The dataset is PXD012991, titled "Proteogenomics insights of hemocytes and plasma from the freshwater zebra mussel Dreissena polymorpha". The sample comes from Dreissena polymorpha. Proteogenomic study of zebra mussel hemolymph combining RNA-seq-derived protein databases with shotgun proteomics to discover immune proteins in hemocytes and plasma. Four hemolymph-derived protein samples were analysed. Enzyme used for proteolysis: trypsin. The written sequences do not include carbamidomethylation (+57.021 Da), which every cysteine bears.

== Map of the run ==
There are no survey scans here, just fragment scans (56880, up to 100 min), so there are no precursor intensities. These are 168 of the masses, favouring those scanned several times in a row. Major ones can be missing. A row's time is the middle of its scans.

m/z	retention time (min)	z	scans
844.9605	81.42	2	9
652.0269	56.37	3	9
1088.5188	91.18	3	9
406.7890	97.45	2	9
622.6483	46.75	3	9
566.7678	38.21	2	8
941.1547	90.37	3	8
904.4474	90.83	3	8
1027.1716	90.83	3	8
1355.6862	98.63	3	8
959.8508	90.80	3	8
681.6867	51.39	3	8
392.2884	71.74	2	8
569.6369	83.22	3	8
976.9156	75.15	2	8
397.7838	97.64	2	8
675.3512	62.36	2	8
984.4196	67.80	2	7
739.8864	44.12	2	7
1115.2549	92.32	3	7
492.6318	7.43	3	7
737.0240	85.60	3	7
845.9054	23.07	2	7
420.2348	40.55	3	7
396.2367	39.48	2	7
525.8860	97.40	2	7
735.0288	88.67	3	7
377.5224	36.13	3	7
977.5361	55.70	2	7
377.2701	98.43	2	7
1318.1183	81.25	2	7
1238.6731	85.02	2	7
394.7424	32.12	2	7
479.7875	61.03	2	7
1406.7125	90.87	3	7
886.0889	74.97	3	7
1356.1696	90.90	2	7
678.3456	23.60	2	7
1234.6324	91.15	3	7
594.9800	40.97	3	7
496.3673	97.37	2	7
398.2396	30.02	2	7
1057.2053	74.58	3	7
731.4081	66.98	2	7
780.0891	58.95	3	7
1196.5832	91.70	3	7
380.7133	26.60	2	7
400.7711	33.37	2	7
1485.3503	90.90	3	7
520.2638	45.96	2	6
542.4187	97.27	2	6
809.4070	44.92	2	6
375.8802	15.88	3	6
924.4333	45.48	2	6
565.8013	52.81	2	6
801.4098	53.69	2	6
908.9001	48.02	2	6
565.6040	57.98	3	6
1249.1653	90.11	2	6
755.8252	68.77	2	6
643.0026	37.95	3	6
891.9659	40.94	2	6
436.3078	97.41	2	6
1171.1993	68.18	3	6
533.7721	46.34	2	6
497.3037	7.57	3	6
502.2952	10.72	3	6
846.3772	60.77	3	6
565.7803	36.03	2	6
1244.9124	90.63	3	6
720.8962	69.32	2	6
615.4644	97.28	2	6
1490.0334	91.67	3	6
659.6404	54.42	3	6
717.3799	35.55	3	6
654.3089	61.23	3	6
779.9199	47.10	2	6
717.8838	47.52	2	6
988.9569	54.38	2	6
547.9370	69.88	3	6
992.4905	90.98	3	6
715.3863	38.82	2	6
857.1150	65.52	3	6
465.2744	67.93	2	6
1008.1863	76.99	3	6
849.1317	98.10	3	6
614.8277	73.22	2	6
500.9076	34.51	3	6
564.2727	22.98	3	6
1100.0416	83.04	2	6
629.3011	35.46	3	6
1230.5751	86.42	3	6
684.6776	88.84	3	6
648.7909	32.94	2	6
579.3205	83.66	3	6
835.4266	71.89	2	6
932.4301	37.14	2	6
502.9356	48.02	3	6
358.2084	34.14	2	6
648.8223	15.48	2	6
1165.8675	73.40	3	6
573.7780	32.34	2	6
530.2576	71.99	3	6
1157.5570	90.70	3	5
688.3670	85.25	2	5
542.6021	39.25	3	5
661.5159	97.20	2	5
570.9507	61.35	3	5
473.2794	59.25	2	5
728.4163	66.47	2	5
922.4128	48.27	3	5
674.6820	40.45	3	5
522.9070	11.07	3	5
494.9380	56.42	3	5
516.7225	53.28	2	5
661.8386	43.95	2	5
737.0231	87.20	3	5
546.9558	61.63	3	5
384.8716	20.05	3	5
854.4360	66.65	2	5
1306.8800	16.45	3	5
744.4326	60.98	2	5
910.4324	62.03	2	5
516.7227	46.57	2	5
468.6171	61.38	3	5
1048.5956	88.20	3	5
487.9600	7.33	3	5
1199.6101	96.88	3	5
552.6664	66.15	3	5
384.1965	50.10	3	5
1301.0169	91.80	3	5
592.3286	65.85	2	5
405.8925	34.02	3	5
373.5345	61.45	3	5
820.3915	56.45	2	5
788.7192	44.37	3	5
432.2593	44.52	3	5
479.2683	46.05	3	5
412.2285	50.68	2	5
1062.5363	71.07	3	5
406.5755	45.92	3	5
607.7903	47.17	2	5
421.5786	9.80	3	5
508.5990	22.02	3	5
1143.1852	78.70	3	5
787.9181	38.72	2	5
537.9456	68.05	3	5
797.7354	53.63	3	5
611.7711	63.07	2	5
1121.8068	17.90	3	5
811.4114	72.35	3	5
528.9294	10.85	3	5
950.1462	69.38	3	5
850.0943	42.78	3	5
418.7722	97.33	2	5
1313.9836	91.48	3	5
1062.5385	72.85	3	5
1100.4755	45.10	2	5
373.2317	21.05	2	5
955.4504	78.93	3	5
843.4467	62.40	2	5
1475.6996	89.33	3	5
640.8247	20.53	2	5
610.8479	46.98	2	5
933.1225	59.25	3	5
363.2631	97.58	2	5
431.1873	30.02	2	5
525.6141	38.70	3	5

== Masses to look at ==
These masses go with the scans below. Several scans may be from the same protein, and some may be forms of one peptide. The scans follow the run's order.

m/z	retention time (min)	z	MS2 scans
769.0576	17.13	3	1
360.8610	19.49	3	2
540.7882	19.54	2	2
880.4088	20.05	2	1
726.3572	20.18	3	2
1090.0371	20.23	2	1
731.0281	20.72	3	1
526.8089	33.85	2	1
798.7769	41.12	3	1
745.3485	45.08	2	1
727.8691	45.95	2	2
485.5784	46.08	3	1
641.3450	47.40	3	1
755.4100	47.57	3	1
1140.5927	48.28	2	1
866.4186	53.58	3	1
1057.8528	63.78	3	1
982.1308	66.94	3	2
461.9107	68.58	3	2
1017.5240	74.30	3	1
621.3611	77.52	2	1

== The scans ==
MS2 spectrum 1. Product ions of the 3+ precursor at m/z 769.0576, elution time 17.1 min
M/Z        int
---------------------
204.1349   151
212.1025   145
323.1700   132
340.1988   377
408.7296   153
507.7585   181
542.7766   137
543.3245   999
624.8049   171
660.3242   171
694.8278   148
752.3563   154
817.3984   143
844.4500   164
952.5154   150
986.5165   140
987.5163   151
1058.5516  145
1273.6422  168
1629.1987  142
Peptide call: KGAHIEAHTSSEASNLEPNKGK (confidence 90%)
Source protein: Protein-tyrosine-phosphatase (DPMN_054881, A0A9D4CR81)
Fragment annotation: 543.3245 is y5, 340.1988 is int(PNK), 507.7585 is b10-18(2+), 660.3242 is b13(2+), 624.8049 is b12(2+), 1273.6422 is y12, 844.4500 is b8, 752.3563 is b15-17(2+), 987.5163 is y9 M+1, 204.1349 is y2, 694.8278 is b14-18(2+), 212.1025 is int(PN), 817.3984 is b16(2+), 986.5165 is y9

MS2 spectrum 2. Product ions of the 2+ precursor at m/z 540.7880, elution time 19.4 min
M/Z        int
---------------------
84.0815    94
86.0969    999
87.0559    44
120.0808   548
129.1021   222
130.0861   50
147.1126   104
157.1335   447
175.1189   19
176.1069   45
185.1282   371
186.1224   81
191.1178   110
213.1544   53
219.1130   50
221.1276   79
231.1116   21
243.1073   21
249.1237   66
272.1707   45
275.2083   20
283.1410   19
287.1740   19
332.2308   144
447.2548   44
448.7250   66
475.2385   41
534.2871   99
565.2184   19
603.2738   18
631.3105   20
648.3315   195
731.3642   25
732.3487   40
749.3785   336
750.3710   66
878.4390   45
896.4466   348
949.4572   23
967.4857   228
Peptide call: IAFTNSDGKK (confidence 99%)
Source protein: Uncharacterized protein (DPMN_074247, A0A9D3YEM0)
Fragment annotation: 86.0969 is imm(L/I), 120.0808 is imm(F), 157.1335 is a2, 185.1282 is b2, 896.4466 is y8, 749.3785 is y7, 967.4857 is y9, 129.1021 is y1-18, 648.3315 is y6, 332.2308 is y3, 191.1178 is int(AF-28), 147.1126 is y1, 534.2871 is y5, 84.0815 is imm(K-17), 186.1224 is int(GK), 221.1276 is int(FT-28), 448.7250 is y8(2+), 249.1237 is int(FT), 130.0861 is y1-17, 219.1130 is int(AF), 878.4390 is y8-18, 447.2548 is y4, 87.0559 is imm(N), 475.2385 is y9-18(2+), 732.3487 is y7-17, 731.3642 is y7-18, 231.1116 is int(FT-18), 631.3105 is y6-17, 275.2083 is y2

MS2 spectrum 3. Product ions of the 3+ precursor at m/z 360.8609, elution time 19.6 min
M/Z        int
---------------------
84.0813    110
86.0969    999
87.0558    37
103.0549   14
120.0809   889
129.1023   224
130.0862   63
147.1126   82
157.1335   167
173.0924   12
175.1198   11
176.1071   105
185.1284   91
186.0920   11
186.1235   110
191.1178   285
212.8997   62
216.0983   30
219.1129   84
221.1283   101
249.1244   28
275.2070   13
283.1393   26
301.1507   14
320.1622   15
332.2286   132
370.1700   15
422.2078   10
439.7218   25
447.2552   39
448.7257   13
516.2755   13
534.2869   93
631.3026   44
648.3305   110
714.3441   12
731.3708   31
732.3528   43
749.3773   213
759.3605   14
Same neutral mass as scan 2, at another charge and at about the same time. The peaks in common include that scan's y1, y2, y3, y4, y5, y6, y7 and y8(2+).
Peptide call: IAFTNSDGKK (confidence 99%)
Source protein: Uncharacterized protein (DPMN_074247, A0A9D3YEM0)
Fragment annotation: 86.0969 is imm(L/I), 120.0809 is imm(F), 191.1178 is int(AF-28), 129.1023 is y1-18, 749.3773 is y7, 157.1335 is a2, 332.2286 is y3, 84.0813 is imm(K-17), 648.3305 is y6, 186.1235 is int(GK), 221.1283 is int(FT-28), 534.2869 is y5, 185.1284 is b2, 219.1129 is int(AF), 147.1126 is y1, 130.0862 is y1-17, 631.3026 is y6-17, 732.3528 is y7-17, 447.2552 is y4, 87.0558 is imm(N), 731.3708 is y7-18, 216.0983 is int(TN), 249.1244 is int(FT), 439.7218 is y8-18(2+), 320.1622 is int(AFT), 301.1507 is int(DGK), 516.2755 is y5-18, 448.7257 is y8(2+), 275.2070 is y2

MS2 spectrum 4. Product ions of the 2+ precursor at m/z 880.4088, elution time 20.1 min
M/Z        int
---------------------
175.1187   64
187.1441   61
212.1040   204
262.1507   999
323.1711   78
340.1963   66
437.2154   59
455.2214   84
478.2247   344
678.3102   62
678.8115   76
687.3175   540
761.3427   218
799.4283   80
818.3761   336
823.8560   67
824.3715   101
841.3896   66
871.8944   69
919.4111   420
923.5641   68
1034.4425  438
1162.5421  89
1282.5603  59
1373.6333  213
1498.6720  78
Peptide call: LTGDPNKDTGPADTDSR (confidence 99%)
Source protein: BRO1 domain-containing protein (DPMN_094536, A0A9D4R2R7)
Fragment annotation: 262.1507 is y2, 687.3175 is y13(2+), 1034.4425 is y10, 919.4111 is y9, 478.2247 is y4, 818.3761 is y8, 761.3427 is y7, 1373.6333 is y13, 212.1040 is int(PN), 824.3715 is b8-17, 1162.5421 is y11, 455.2214 is int(DPNK), 1498.6720 is b15, 678.8115 is y13-17(2+), 871.8944 is parent-17(2+), 823.8560 is y16(2+), 841.3896 is b8, 340.1963 is int(PNK), 175.1187 is y1, 678.3102 is y13-18(2+), 187.1441 is a2

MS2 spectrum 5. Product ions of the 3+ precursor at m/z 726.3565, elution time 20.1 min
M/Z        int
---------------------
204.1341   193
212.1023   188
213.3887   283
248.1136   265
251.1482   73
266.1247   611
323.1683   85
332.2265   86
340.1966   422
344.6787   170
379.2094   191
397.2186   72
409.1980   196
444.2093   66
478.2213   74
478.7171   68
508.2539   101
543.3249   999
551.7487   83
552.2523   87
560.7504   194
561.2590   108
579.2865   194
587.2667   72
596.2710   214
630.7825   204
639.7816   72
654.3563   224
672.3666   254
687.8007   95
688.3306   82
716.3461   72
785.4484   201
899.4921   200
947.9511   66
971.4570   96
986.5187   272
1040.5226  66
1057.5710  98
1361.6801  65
Against scan 1, the neutral mass is about 128.10 Da lighter. Recurring here: scan 1's y2, y5 and y9. Moved by the same mass, divided by the ion's charge: that scan's b8 to 716.3461 (b7 here), b12(2+) to 560.7504 (b11(2+) here), b13(2+) to 596.2710 (b12(2+) here).
Peptide call: GAHIEAHTSSEASNLEPNKGK (confidence 99%)
Source protein: Protein-tyrosine-phosphatase (DPMN_054881, A0A9D4CR81)
Fragment annotation: 543.3249 is y5, 266.1247 is b3, 340.1966 is int(PNK), 986.5187 is y9, 248.1136 is b3-18, 672.3666 is y6, 654.3563 is y6-18, 596.2710 is b12(2+), 630.7825 is b13-18(2+), 785.4484 is y7, 899.4921 is y8, 409.1980 is b8(2+), 560.7504 is b11(2+), 579.2865 is b6, 204.1341 is y2, 379.2094 is b4, 212.1023 is int(PN), 508.2539 is b5, 1057.5710 is y10, 687.8007 is b14-18(2+), 552.2523 is b11-18(2+) M+1, 332.2265 is y3, 551.7487 is b11-18(2+), 251.1482 is int(HI), 397.2186 is int(PNKG), 587.2667 is b12-18(2+), 639.7816 is b13(2+), 716.3461 is b7, 947.9511 is y18-17(2+), 1040.5226 is y10-17, 444.2093 is int(SNLE)

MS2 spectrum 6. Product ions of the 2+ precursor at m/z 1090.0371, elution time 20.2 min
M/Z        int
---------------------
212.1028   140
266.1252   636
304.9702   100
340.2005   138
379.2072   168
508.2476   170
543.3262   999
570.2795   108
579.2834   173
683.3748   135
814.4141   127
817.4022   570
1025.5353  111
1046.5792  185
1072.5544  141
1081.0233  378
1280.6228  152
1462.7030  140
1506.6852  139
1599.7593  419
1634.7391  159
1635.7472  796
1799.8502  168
Peptide call: GAHIEAHTSSEASNLEPNKGK isolated at M+2 (confidence 45%); or GAHIEAHTSSEASN(+0.98)LEPNKGK isolated at M+1 (confidence 40%)
Source protein: Protein-tyrosine-phosphatase (DPMN_054881, A0A9D4CR81)
Fragment annotation (top candidate): 543.3262 is y5, 1635.7472 is b16 M+1, 266.1252 is b3, 817.4022 is b8, 579.2834 is b6, 508.2476 is b5, 379.2072 is b4, 1634.7391 is b16, 212.1028 is int(PN), 340.2005 is int(PNK)

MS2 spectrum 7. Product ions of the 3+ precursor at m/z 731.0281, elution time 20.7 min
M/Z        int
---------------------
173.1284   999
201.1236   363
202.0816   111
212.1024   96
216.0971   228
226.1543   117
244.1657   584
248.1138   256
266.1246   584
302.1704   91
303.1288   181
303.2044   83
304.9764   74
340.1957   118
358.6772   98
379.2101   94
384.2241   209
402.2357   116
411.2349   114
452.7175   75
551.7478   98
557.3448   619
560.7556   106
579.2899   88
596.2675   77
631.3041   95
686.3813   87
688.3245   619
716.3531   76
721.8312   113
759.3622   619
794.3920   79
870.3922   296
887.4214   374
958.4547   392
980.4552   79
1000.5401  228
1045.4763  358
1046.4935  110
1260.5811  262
Peptide call: GAHIEAHTSSEASNLEPNKAK (confidence 90%)
Source protein: a variant or close relative of Protein-tyrosine-phosphatase (DPMN_054881, A0A9D4CR81)
Fragment annotation: 557.3448 is y5, 266.1246 is b3, 201.1236 is y2-17, 1260.5811 is b13-18, 248.1138 is b3-18, 1000.5401 is y9, 340.1957 is int(PNK), 411.2349 is int(PNKA), 560.7556 is b11(2+), 551.7478 is b11-18(2+), 358.6772 is b7(2+), 379.2101 is b4, 579.2899 is b6, 686.3813 is y6, 596.2675 is b12(2+), 716.3531 is b7, 452.7175 is b9(2+)

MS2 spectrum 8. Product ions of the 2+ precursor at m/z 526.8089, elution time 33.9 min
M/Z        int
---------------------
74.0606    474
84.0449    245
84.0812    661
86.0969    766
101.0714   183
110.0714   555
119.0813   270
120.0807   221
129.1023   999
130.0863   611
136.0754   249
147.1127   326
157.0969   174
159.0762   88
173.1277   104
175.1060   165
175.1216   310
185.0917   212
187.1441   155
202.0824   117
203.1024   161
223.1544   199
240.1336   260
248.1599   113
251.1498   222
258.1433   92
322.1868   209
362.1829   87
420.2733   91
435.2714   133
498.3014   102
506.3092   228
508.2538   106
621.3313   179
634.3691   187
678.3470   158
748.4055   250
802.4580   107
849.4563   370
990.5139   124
Peptide call: HLEQLIATK (confidence 85%); or something else (confidence 15%)
Source protein: Uncharacterized protein (DPMN_080554, A0A9D3YR33)
Fragment annotation: 129.1023 is y1-18, 86.0969 is imm(L/I), 84.0812 is imm(K-17), 130.0863 is y1-17, 110.0714 is imm(H), 74.0606 is imm(T), 147.1127 is y1, 84.0449 is imm(E-18), 251.1498 is b2, 223.1544 is a2, 101.0714 is imm(Q), 621.3313 is b5, 248.1599 is y2, 802.4580 is y7, 508.2538 is b4, 362.1829 is b3-18
Probable second peptide in the scan: TTTNQAIFR, 2+, precursor 526.28. Ions: 203.1024 is b2, 322.1868 is y2, 435.2714 is y3, 506.3092 is y4, 634.3691 is y5, 748.4055 is y6, 849.4563 is y7

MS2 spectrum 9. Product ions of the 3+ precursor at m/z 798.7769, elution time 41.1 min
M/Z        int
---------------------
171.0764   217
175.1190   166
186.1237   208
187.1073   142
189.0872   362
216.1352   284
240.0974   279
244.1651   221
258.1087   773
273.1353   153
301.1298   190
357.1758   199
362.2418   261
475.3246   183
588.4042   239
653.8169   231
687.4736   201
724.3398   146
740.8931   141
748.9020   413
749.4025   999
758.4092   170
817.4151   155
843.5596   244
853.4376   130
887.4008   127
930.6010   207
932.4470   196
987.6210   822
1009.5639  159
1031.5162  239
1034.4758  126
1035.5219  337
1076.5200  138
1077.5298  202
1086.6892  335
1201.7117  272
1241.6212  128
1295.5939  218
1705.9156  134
Peptide call: STSVGKKPDQYDVGSGVVLLSKK isolated at M+2 (confidence 99%)
Source protein: Uncharacterized protein (DPMN_074247, A0A9D3YEM0)
Fragment annotation: 987.6210 is y10, 258.1087 is b3-18, 189.0872 is b2, 1086.6892 is y11, 216.1352 is int(SK), 1201.7117 is y12, 362.2418 is y3, 843.5596 is y8, 588.4042 is y5, 653.8169 is b12(2+), 171.0764 is b2-18, 186.1237 is int(GK), 930.6010 is y9, 687.4736 is y6, 357.1758 is b4-18, 475.3246 is y4, 1009.5639 is y19(2+), 187.1073 is int(SV), 853.4376 is b17(2+)

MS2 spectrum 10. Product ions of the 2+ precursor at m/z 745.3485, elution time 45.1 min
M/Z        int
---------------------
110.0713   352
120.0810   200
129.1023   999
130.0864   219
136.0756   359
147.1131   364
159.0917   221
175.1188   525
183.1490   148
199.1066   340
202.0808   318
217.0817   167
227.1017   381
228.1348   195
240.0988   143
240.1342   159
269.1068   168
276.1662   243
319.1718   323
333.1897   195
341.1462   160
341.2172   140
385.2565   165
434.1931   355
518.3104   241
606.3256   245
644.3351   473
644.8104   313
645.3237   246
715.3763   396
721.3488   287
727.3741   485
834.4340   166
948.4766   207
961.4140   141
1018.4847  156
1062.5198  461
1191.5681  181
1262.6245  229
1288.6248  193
Peptide call: SNPENNLDATTWK (confidence 99%)
Source protein: a variant or close relative of Protein-tyrosine-phosphatase (DPMN_054881, A0A9D4CR81)
Fragment annotation: 129.1023 is y1-18, 1062.5198 is y9, 147.1131 is y1, 202.0808 is b2, 644.8104 is y11(2+), 721.3488 is y6, 606.3256 is y5, 159.0917 is imm(W), 130.0864 is y1-17, 948.4766 is y8, 333.1897 is y2, 1288.6248 is y11, 1191.5681 is y10, 834.4340 is y7, 341.1462 is int(NPE)

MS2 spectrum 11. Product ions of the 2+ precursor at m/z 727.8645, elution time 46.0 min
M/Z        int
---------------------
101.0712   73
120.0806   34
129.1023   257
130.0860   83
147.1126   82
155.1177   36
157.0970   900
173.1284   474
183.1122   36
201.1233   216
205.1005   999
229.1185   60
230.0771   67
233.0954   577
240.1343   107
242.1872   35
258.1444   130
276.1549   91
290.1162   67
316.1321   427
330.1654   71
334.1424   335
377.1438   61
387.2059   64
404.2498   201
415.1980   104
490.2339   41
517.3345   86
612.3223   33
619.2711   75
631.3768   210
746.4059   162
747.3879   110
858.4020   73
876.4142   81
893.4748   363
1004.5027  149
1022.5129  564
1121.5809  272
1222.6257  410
Peptide call: TMTVEFDNLKEK (confidence 99%)
Source protein: Uncharacterized protein (DPMN_074247, A0A9D3YEM0)
Fragment annotation: 205.1005 is a2, 233.0954 is b2, 1022.5129 is y8, 173.1284 is int(TV-28), 316.1321 is b3-18, 1222.6257 is y10, 893.4748 is y7, 334.1424 is b3, 1121.5809 is y9, 129.1023 is y1-18, 201.1233 is int(TV), 631.3768 is y5, 404.2498 is y3, 746.4059 is y6, 1004.5027 is y8-18, 258.1444 is y2-18, 415.1980 is b4-18, 276.1549 is y2, 517.3345 is y4, 130.0860 is y1-17, 147.1126 is y1, 330.1654 is int(TVE), 230.0771 is int(DN), 377.1438 is int(FDN), 229.1185 is int(VE), 183.1122 is int(TV-18), 242.1872 is int(LK), 120.0806 is imm(F)

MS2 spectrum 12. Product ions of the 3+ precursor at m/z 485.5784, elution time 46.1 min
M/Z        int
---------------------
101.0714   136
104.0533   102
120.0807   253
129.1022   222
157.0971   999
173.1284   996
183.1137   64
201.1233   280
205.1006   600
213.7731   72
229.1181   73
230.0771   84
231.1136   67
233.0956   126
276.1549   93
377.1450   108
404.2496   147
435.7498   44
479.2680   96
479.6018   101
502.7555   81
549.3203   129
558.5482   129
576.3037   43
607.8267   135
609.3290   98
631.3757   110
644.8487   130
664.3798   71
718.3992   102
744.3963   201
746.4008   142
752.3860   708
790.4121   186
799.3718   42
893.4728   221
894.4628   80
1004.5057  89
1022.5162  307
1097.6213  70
The same neutral mass as scan 11, in a different charge state and at about the same time. Recurring here: scan 11's b2, y2, y3, y5, y6, y7 and y8.
Peptide call: TMTVEFDNLKEK (confidence 99%)
Source protein: Uncharacterized protein (DPMN_074247, A0A9D3YEM0)
Fragment annotation: 205.1006 is a2, 1022.5162 is y8, 120.0807 is imm(F), 129.1022 is y1-18, 893.4728 is y7, 404.2496 is y3, 746.4008 is y6, 233.0956 is b2, 631.3757 is y5, 377.1450 is int(FDN), 104.0533 is imm(M), 276.1549 is y2, 1004.5057 is y8-18, 502.7555 is y8-18(2+)

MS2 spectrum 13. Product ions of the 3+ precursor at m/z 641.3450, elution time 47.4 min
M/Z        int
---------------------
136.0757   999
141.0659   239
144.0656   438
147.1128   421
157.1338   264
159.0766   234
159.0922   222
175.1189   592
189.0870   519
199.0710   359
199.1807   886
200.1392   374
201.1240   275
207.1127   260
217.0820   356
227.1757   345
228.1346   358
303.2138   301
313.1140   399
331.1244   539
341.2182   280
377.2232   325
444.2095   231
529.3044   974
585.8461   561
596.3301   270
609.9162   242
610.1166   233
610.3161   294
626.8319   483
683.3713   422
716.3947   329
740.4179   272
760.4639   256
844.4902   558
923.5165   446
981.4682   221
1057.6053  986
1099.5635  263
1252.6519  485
Peptide call: DTNLLLSNQYEDIKKK (confidence 99%)
Source protein: Protein-tyrosine-phosphatase (DPMN_054881, A0A9D4CR81)
Fragment annotation: 136.0757 is imm(Y), 331.1244 is b3, 189.0870 is a2, 1252.6519 is y10, 626.8319 is y10(2+), 923.5165 is y7, 683.3713 is y11(2+), 147.1128 is y1, 313.1140 is b3-18, 199.0710 is b2-18, 217.0820 is b2, 341.2182 is int(NLL), 760.4639 is y6, 444.2095 is b4

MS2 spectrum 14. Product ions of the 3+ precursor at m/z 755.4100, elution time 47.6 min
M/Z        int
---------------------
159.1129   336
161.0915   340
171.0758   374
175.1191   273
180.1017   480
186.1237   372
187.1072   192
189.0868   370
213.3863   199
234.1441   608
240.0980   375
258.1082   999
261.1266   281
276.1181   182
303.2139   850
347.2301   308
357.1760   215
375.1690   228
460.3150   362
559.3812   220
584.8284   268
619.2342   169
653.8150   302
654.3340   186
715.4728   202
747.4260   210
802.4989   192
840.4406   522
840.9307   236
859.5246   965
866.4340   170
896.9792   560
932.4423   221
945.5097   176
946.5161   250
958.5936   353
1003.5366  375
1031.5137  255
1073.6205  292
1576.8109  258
Peptide call: STSVGKKPDQYDVGSGVVLLSK (confidence 99%)
Source protein: Uncharacterized protein (DPMN_074247, A0A9D3YEM0)
Fragment annotation: 258.1082 is b3-18, 859.5246 is y9, 234.1441 is y2, 171.0758 is b2-18, 186.1237 is int(GK), 189.0868 is b2, 460.3150 is y4, 958.5936 is y10, 161.0915 is a2, 159.1129 is int(SV-28), 347.2301 is y3, 653.8150 is b12(2+), 1073.6205 is y11, 1576.8109 is y15, 559.3812 is y5, 357.1760 is b4-18, 715.4728 is y7, 187.1072 is int(SV), 802.4989 is y8, 276.1181 is b3, 945.5097 is y18(2+), 619.2342 is int(PDQYD)

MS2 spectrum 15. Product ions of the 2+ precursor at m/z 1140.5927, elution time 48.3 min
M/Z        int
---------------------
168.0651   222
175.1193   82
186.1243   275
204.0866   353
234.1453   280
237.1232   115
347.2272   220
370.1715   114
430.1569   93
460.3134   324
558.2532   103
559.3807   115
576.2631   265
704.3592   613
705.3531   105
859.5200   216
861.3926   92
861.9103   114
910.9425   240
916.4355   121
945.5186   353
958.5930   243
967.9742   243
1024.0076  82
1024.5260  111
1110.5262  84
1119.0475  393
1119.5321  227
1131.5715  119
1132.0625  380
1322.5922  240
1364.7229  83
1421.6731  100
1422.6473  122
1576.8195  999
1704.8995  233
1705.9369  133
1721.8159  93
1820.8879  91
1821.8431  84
Peptide call: STSDGKKPDQYDVGSGVVLLSK (confidence 90%)
Source protein: a variant or close relative of Uncharacterized protein (DPMN_074247, A0A9D3YEM0)
Fragment annotation: 1576.8195 is y15, 704.3592 is b7, 1132.0625 is parent-17(2+), 945.5186 is y18(2+), 460.3134 is y4, 234.1453 is y2, 186.1243 is int(GK), 576.2631 is b6, 958.5930 is y10, 1322.5922 is b12, 910.9425 is b18(2+), 1704.8995 is y16, 347.2272 is y3, 859.5200 is y9, 916.4355 is b9, 1131.5715 is parent-18(2+), 559.3807 is y5, 558.2532 is b6-18, 1421.6731 is b13, 430.1569 is b5-18, 1721.8159 is b17, 861.3926 is b17(2+), 1820.8879 is b18, 1364.7229 is y13, 1024.0076 is b20(2+)

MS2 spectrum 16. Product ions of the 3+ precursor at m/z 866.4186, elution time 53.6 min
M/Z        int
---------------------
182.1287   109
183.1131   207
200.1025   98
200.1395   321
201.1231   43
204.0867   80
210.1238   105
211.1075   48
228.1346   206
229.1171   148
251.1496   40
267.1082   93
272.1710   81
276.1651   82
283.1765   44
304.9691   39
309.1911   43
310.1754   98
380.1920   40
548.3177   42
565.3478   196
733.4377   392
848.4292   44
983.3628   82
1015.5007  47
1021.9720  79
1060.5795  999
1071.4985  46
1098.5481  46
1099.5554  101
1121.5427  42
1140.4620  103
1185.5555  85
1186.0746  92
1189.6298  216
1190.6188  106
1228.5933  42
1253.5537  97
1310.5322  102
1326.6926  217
Peptide call: QVVEVDEDEDIHEPTEPAPPVPR (confidence 90%)
Source protein: DBB domain-containing protein (DPMN_035149, A0A9D4RKN4)
Fragment annotation: 1060.5795 is y10, 733.4377 is y7, 200.1395 is a2, 1326.6926 is y12, 1189.6298 is y11, 228.1346 is b2, 565.3478 is y5, 229.1171 is int(VE), 210.1238 is b2-18, 1140.4620 is b10-18, 310.1754 is b3-17, 1253.5537 is b11-18, 267.1082 is int(HE), 1185.5555 is y21(2+), 272.1710 is y2, 1021.9720 is y18(2+), 211.1075 is b2-17, 1071.4985 is y19(2+), 283.1765 is y5(2+), 309.1911 is b3-18, 201.1231 is int(VE-28), 548.3177 is y5-17, 251.1496 is int(IH), 380.1920 is int(IHE)

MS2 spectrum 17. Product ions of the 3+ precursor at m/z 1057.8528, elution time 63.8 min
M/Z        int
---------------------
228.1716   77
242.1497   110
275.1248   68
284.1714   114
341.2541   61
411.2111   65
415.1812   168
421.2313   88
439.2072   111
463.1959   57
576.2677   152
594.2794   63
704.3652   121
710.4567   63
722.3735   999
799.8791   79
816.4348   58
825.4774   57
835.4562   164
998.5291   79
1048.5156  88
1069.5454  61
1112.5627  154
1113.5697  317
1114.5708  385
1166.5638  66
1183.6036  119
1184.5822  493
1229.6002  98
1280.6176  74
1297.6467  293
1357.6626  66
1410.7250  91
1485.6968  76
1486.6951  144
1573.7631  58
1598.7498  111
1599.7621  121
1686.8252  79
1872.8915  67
Peptide call: VKIQQLDDEDPTTDYINANYIPGFHHK (confidence 50%); or VKLQQLDDEDPTTDYINANYIPGFHHK (confidence 50%)
Source protein: Protein-tyrosine-phosphatase (DPMN_054881, A0A9D4CR81)
Fragment annotation (top candidate): 722.3735 is y6, 1184.5822 is b10, 1297.6467 is y11, 415.1812 is int(DPTT), 835.4562 is y7, 1112.5627 is y9, 576.2677 is int(PGFHH), 1599.7621 is b14 M+1, 1183.6036 is y10, 284.1714 is y2, 439.2072 is int(PGFH), 1598.7498 is b14, 242.1497 is int(IQ), 1410.7250 is y12, 421.2313 is y3, 998.5291 is y8, 799.8791 is b14(2+), 228.1716 is b2, 1280.6176 is y11-17, 275.1248 is int(HH), 1872.8915 is y16-18, 1166.5638 is b10-18, 710.4567 is b6, 341.2541 is b3, 1069.5454 is b9, 825.4774 is b7, 463.1959 is int(NANY)

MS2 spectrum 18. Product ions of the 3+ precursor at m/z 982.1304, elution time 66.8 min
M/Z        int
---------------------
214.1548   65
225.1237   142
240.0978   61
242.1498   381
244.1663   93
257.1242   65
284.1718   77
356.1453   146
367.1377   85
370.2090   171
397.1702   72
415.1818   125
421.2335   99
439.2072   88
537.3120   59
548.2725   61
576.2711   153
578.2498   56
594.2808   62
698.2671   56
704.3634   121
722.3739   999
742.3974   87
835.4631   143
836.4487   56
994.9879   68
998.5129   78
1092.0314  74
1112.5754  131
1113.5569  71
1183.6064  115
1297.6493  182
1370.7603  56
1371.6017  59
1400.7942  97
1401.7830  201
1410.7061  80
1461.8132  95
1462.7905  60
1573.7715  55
Peptide call: IQQLDDEDPTTDYINANYIPGFHHK (confidence 50%); or LQQLDDEDPTTDYINANYIPGFHHK (confidence 50%)
Source protein: Protein-tyrosine-phosphatase (DPMN_054881, A0A9D4CR81)
Fragment annotation (top candidate): 722.3739 is y6, 242.1498 is b2, 1297.6493 is y11, 370.2090 is b3, 576.2711 is int(PGFHH), 835.4631 is y7, 225.1237 is b2-17, 1112.5754 is y9, 415.1818 is int(DPTT), 1183.6064 is y10, 421.2335 is y3, 439.2072 is int(PGFH), 1410.7061 is y12, 998.5129 is y8, 284.1718 is y2, 257.1242 is int(QQ), 214.1548 is a2, 548.2725 is y9-17(2+), 1371.6017 is b12, 578.2498 is int(PTTDY), 1573.7715 is y13

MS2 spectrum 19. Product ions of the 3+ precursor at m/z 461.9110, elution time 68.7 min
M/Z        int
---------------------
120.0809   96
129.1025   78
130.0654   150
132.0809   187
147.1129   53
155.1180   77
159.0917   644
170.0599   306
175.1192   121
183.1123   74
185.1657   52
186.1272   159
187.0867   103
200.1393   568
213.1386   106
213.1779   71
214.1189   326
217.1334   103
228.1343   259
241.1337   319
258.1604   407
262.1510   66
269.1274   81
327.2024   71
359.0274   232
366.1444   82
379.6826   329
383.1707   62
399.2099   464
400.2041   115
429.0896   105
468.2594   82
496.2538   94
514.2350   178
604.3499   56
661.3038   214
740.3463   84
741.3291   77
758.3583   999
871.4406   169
Peptide call: WVNILPFDHSR (confidence 99%)
Source protein: Protein-tyrosine-phosphatase (DPMN_054881, A0A9D4CR81)
Fragment annotation: 758.3583 is y6, 159.0917 is imm(W), 200.1393 is int(NI-28), 399.2099 is y3, 258.1604 is a2, 379.6826 is y6(2+), 214.1189 is int(VN), 228.1343 is int(NI), 661.3038 is y5, 514.2350 is y4, 871.4406 is y7, 175.1192 is y1, 120.0809 is imm(F), 496.2538 is b4-17, 740.3463 is y6-18, 741.3291 is y6-17, 327.2024 is int(VNI), 262.1510 is y2, 383.1707 is b3-17

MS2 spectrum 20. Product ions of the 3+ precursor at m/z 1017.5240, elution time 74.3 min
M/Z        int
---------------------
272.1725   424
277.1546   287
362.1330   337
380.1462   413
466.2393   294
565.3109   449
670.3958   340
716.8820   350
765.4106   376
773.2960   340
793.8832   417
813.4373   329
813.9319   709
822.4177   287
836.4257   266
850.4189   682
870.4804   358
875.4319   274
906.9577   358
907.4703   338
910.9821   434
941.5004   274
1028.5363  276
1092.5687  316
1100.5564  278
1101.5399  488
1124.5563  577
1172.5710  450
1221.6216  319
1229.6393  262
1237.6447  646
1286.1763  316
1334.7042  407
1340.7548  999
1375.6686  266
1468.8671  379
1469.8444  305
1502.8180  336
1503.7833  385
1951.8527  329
Peptide call: YSEVLEELHRDTNLLLSNQYEDIKK isolated at M+1 (confidence 90%)
Source protein: Protein-tyrosine-phosphatase (DPMN_054881, A0A9D4CR81)
Fragment annotation: 850.4189 is b14(2+), 1237.6447 is y10, 1124.5563 is y9, 793.8832 is b13(2+), 380.1462 is b3, 906.9577 is b15(2+), 362.1330 is b3-18, 1286.1763 is y21(2+), 1229.6393 is y20(2+)

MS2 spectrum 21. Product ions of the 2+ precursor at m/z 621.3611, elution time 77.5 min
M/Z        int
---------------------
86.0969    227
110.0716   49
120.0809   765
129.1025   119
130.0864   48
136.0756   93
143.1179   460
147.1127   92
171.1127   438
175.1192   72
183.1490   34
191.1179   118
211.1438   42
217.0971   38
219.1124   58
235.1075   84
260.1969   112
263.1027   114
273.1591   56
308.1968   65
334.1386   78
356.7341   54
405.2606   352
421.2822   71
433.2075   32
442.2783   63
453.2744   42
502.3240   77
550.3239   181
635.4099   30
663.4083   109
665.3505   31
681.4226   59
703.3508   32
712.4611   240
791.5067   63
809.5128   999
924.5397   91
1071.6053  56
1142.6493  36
Peptide call: VAFDPPILELK (confidence 99%)
Source protein: BRO1 domain-containing protein (DPMN_094536, A0A9D4R2R7)
Fragment annotation: 809.5128 is y7, 120.0809 is imm(F), 143.1179 is a2, 171.1127 is b2, 405.2606 is y7(2+), 712.4611 is y6, 86.0969 is imm(L/I), 550.3239 is int(PPILE), 129.1025 is y1-18, 191.1179 is int(AF-28), 263.1027 is int(FD), 260.1969 is y2, 663.4083 is int(PPILEL), 147.1127 is y1, 924.5397 is y8, 235.1075 is int(FD-28), 334.1386 is int(AFD), 502.3240 is y4, 421.2822 is int(PPIL), 308.1968 is int(PPI), 791.5067 is y7-18, 219.1124 is int(AF), 1071.6053 is y9, 356.7341 is y6(2+), 130.0864 is y1-17, 211.1438 is int(PI), 453.2744 is int(PILE), 1142.6493 is y10, 183.1490 is int(PI-28), 433.2075 is b4

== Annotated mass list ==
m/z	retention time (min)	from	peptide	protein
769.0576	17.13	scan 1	KGAHIEAHTSSEASNLEPNKGK	Protein-tyrosine-phosphatase (A0A9D4CR81)
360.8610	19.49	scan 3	IAFTNSDGKK	Uncharacterized protein (A0A9D3YEM0)
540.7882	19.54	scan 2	IAFTNSDGKK	Uncharacterized protein (A0A9D3YEM0)
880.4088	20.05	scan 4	LTGDPNKDTGPADTDSR	BRO1 domain-containing protein (A0A9D4R2R7)
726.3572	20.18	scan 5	GAHIEAHTSSEASNLEPNKGK	Protein-tyrosine-phosphatase (A0A9D4CR81)
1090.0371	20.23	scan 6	GAHIEAHTSSEASNLEPNKGK isolated at M+2 (uncertain)	Protein-tyrosine-phosphatase (A0A9D4CR81)
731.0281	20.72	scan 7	GAHIEAHTSSEASNLEPNKAK	a variant or close relative of Protein-tyrosine-phosphatase (A0A9D4CR81)
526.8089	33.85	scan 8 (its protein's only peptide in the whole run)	HLEQLIATK	Uncharacterized protein (A0A9D3YR33) (rests on one peptide)
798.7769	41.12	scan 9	STSVGKKPDQYDVGSGVVLLSKK isolated at M+2	Uncharacterized protein (A0A9D3YEM0)
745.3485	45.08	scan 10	SNPENNLDATTWK	a variant or close relative of Protein-tyrosine-phosphatase (A0A9D4CR81)
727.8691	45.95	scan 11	TMTVEFDNLKEK	Uncharacterized protein (A0A9D3YEM0)
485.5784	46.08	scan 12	TMTVEFDNLKEK	Uncharacterized protein (A0A9D3YEM0)
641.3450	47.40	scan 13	DTNLLLSNQYEDIKKK	Protein-tyrosine-phosphatase (A0A9D4CR81)
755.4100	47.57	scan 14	STSVGKKPDQYDVGSGVVLLSK	Uncharacterized protein (A0A9D3YEM0)
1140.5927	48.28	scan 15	STSDGKKPDQYDVGSGVVLLSK	a variant or close relative of Uncharacterized protein (A0A9D3YEM0)
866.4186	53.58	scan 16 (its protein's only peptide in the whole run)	QVVEVDEDEDIHEPTEPAPPVPR	DBB domain-containing protein (A0A9D4RKN4) (rests on one peptide)
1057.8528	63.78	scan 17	VKIQQLDDEDPTTDYINANYIPGFHHK (I or L uncertain)	Protein-tyrosine-phosphatase (A0A9D4CR81)
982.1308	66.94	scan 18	IQQLDDEDPTTDYINANYIPGFHHK (I or L uncertain)	Protein-tyrosine-phosphatase (A0A9D4CR81)
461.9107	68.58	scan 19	WVNILPFDHSR	Protein-tyrosine-phosphatase (A0A9D4CR81)
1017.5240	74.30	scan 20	YSEVLEELHRDTNLLLSNQYEDIKK isolated at M+1	Protein-tyrosine-phosphatase (A0A9D4CR81)
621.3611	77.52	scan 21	VAFDPPILELK	BRO1 domain-containing protein (A0A9D4R2R7)

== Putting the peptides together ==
- Scans 1, 5, 6, 7, 10, 13, 17, 18, 19 and 20: 9 peptides of Protein-tyrosine-phosphatase (DPMN_054881, A0A9D4CR81) or of its close relatives.
- Scans 2, 3, 9, 11, 12, 14 and 15: 5 peptides of Uncharacterized protein (DPMN_074247, A0A9D3YEM0) or of its close relatives.
- Scans 4 and 21: 2 peptides of BRO1 domain-containing protein (DPMN_094536, A0A9D4R2R7). These scans cover residues 159-175 and 332-342 of its 417 residues.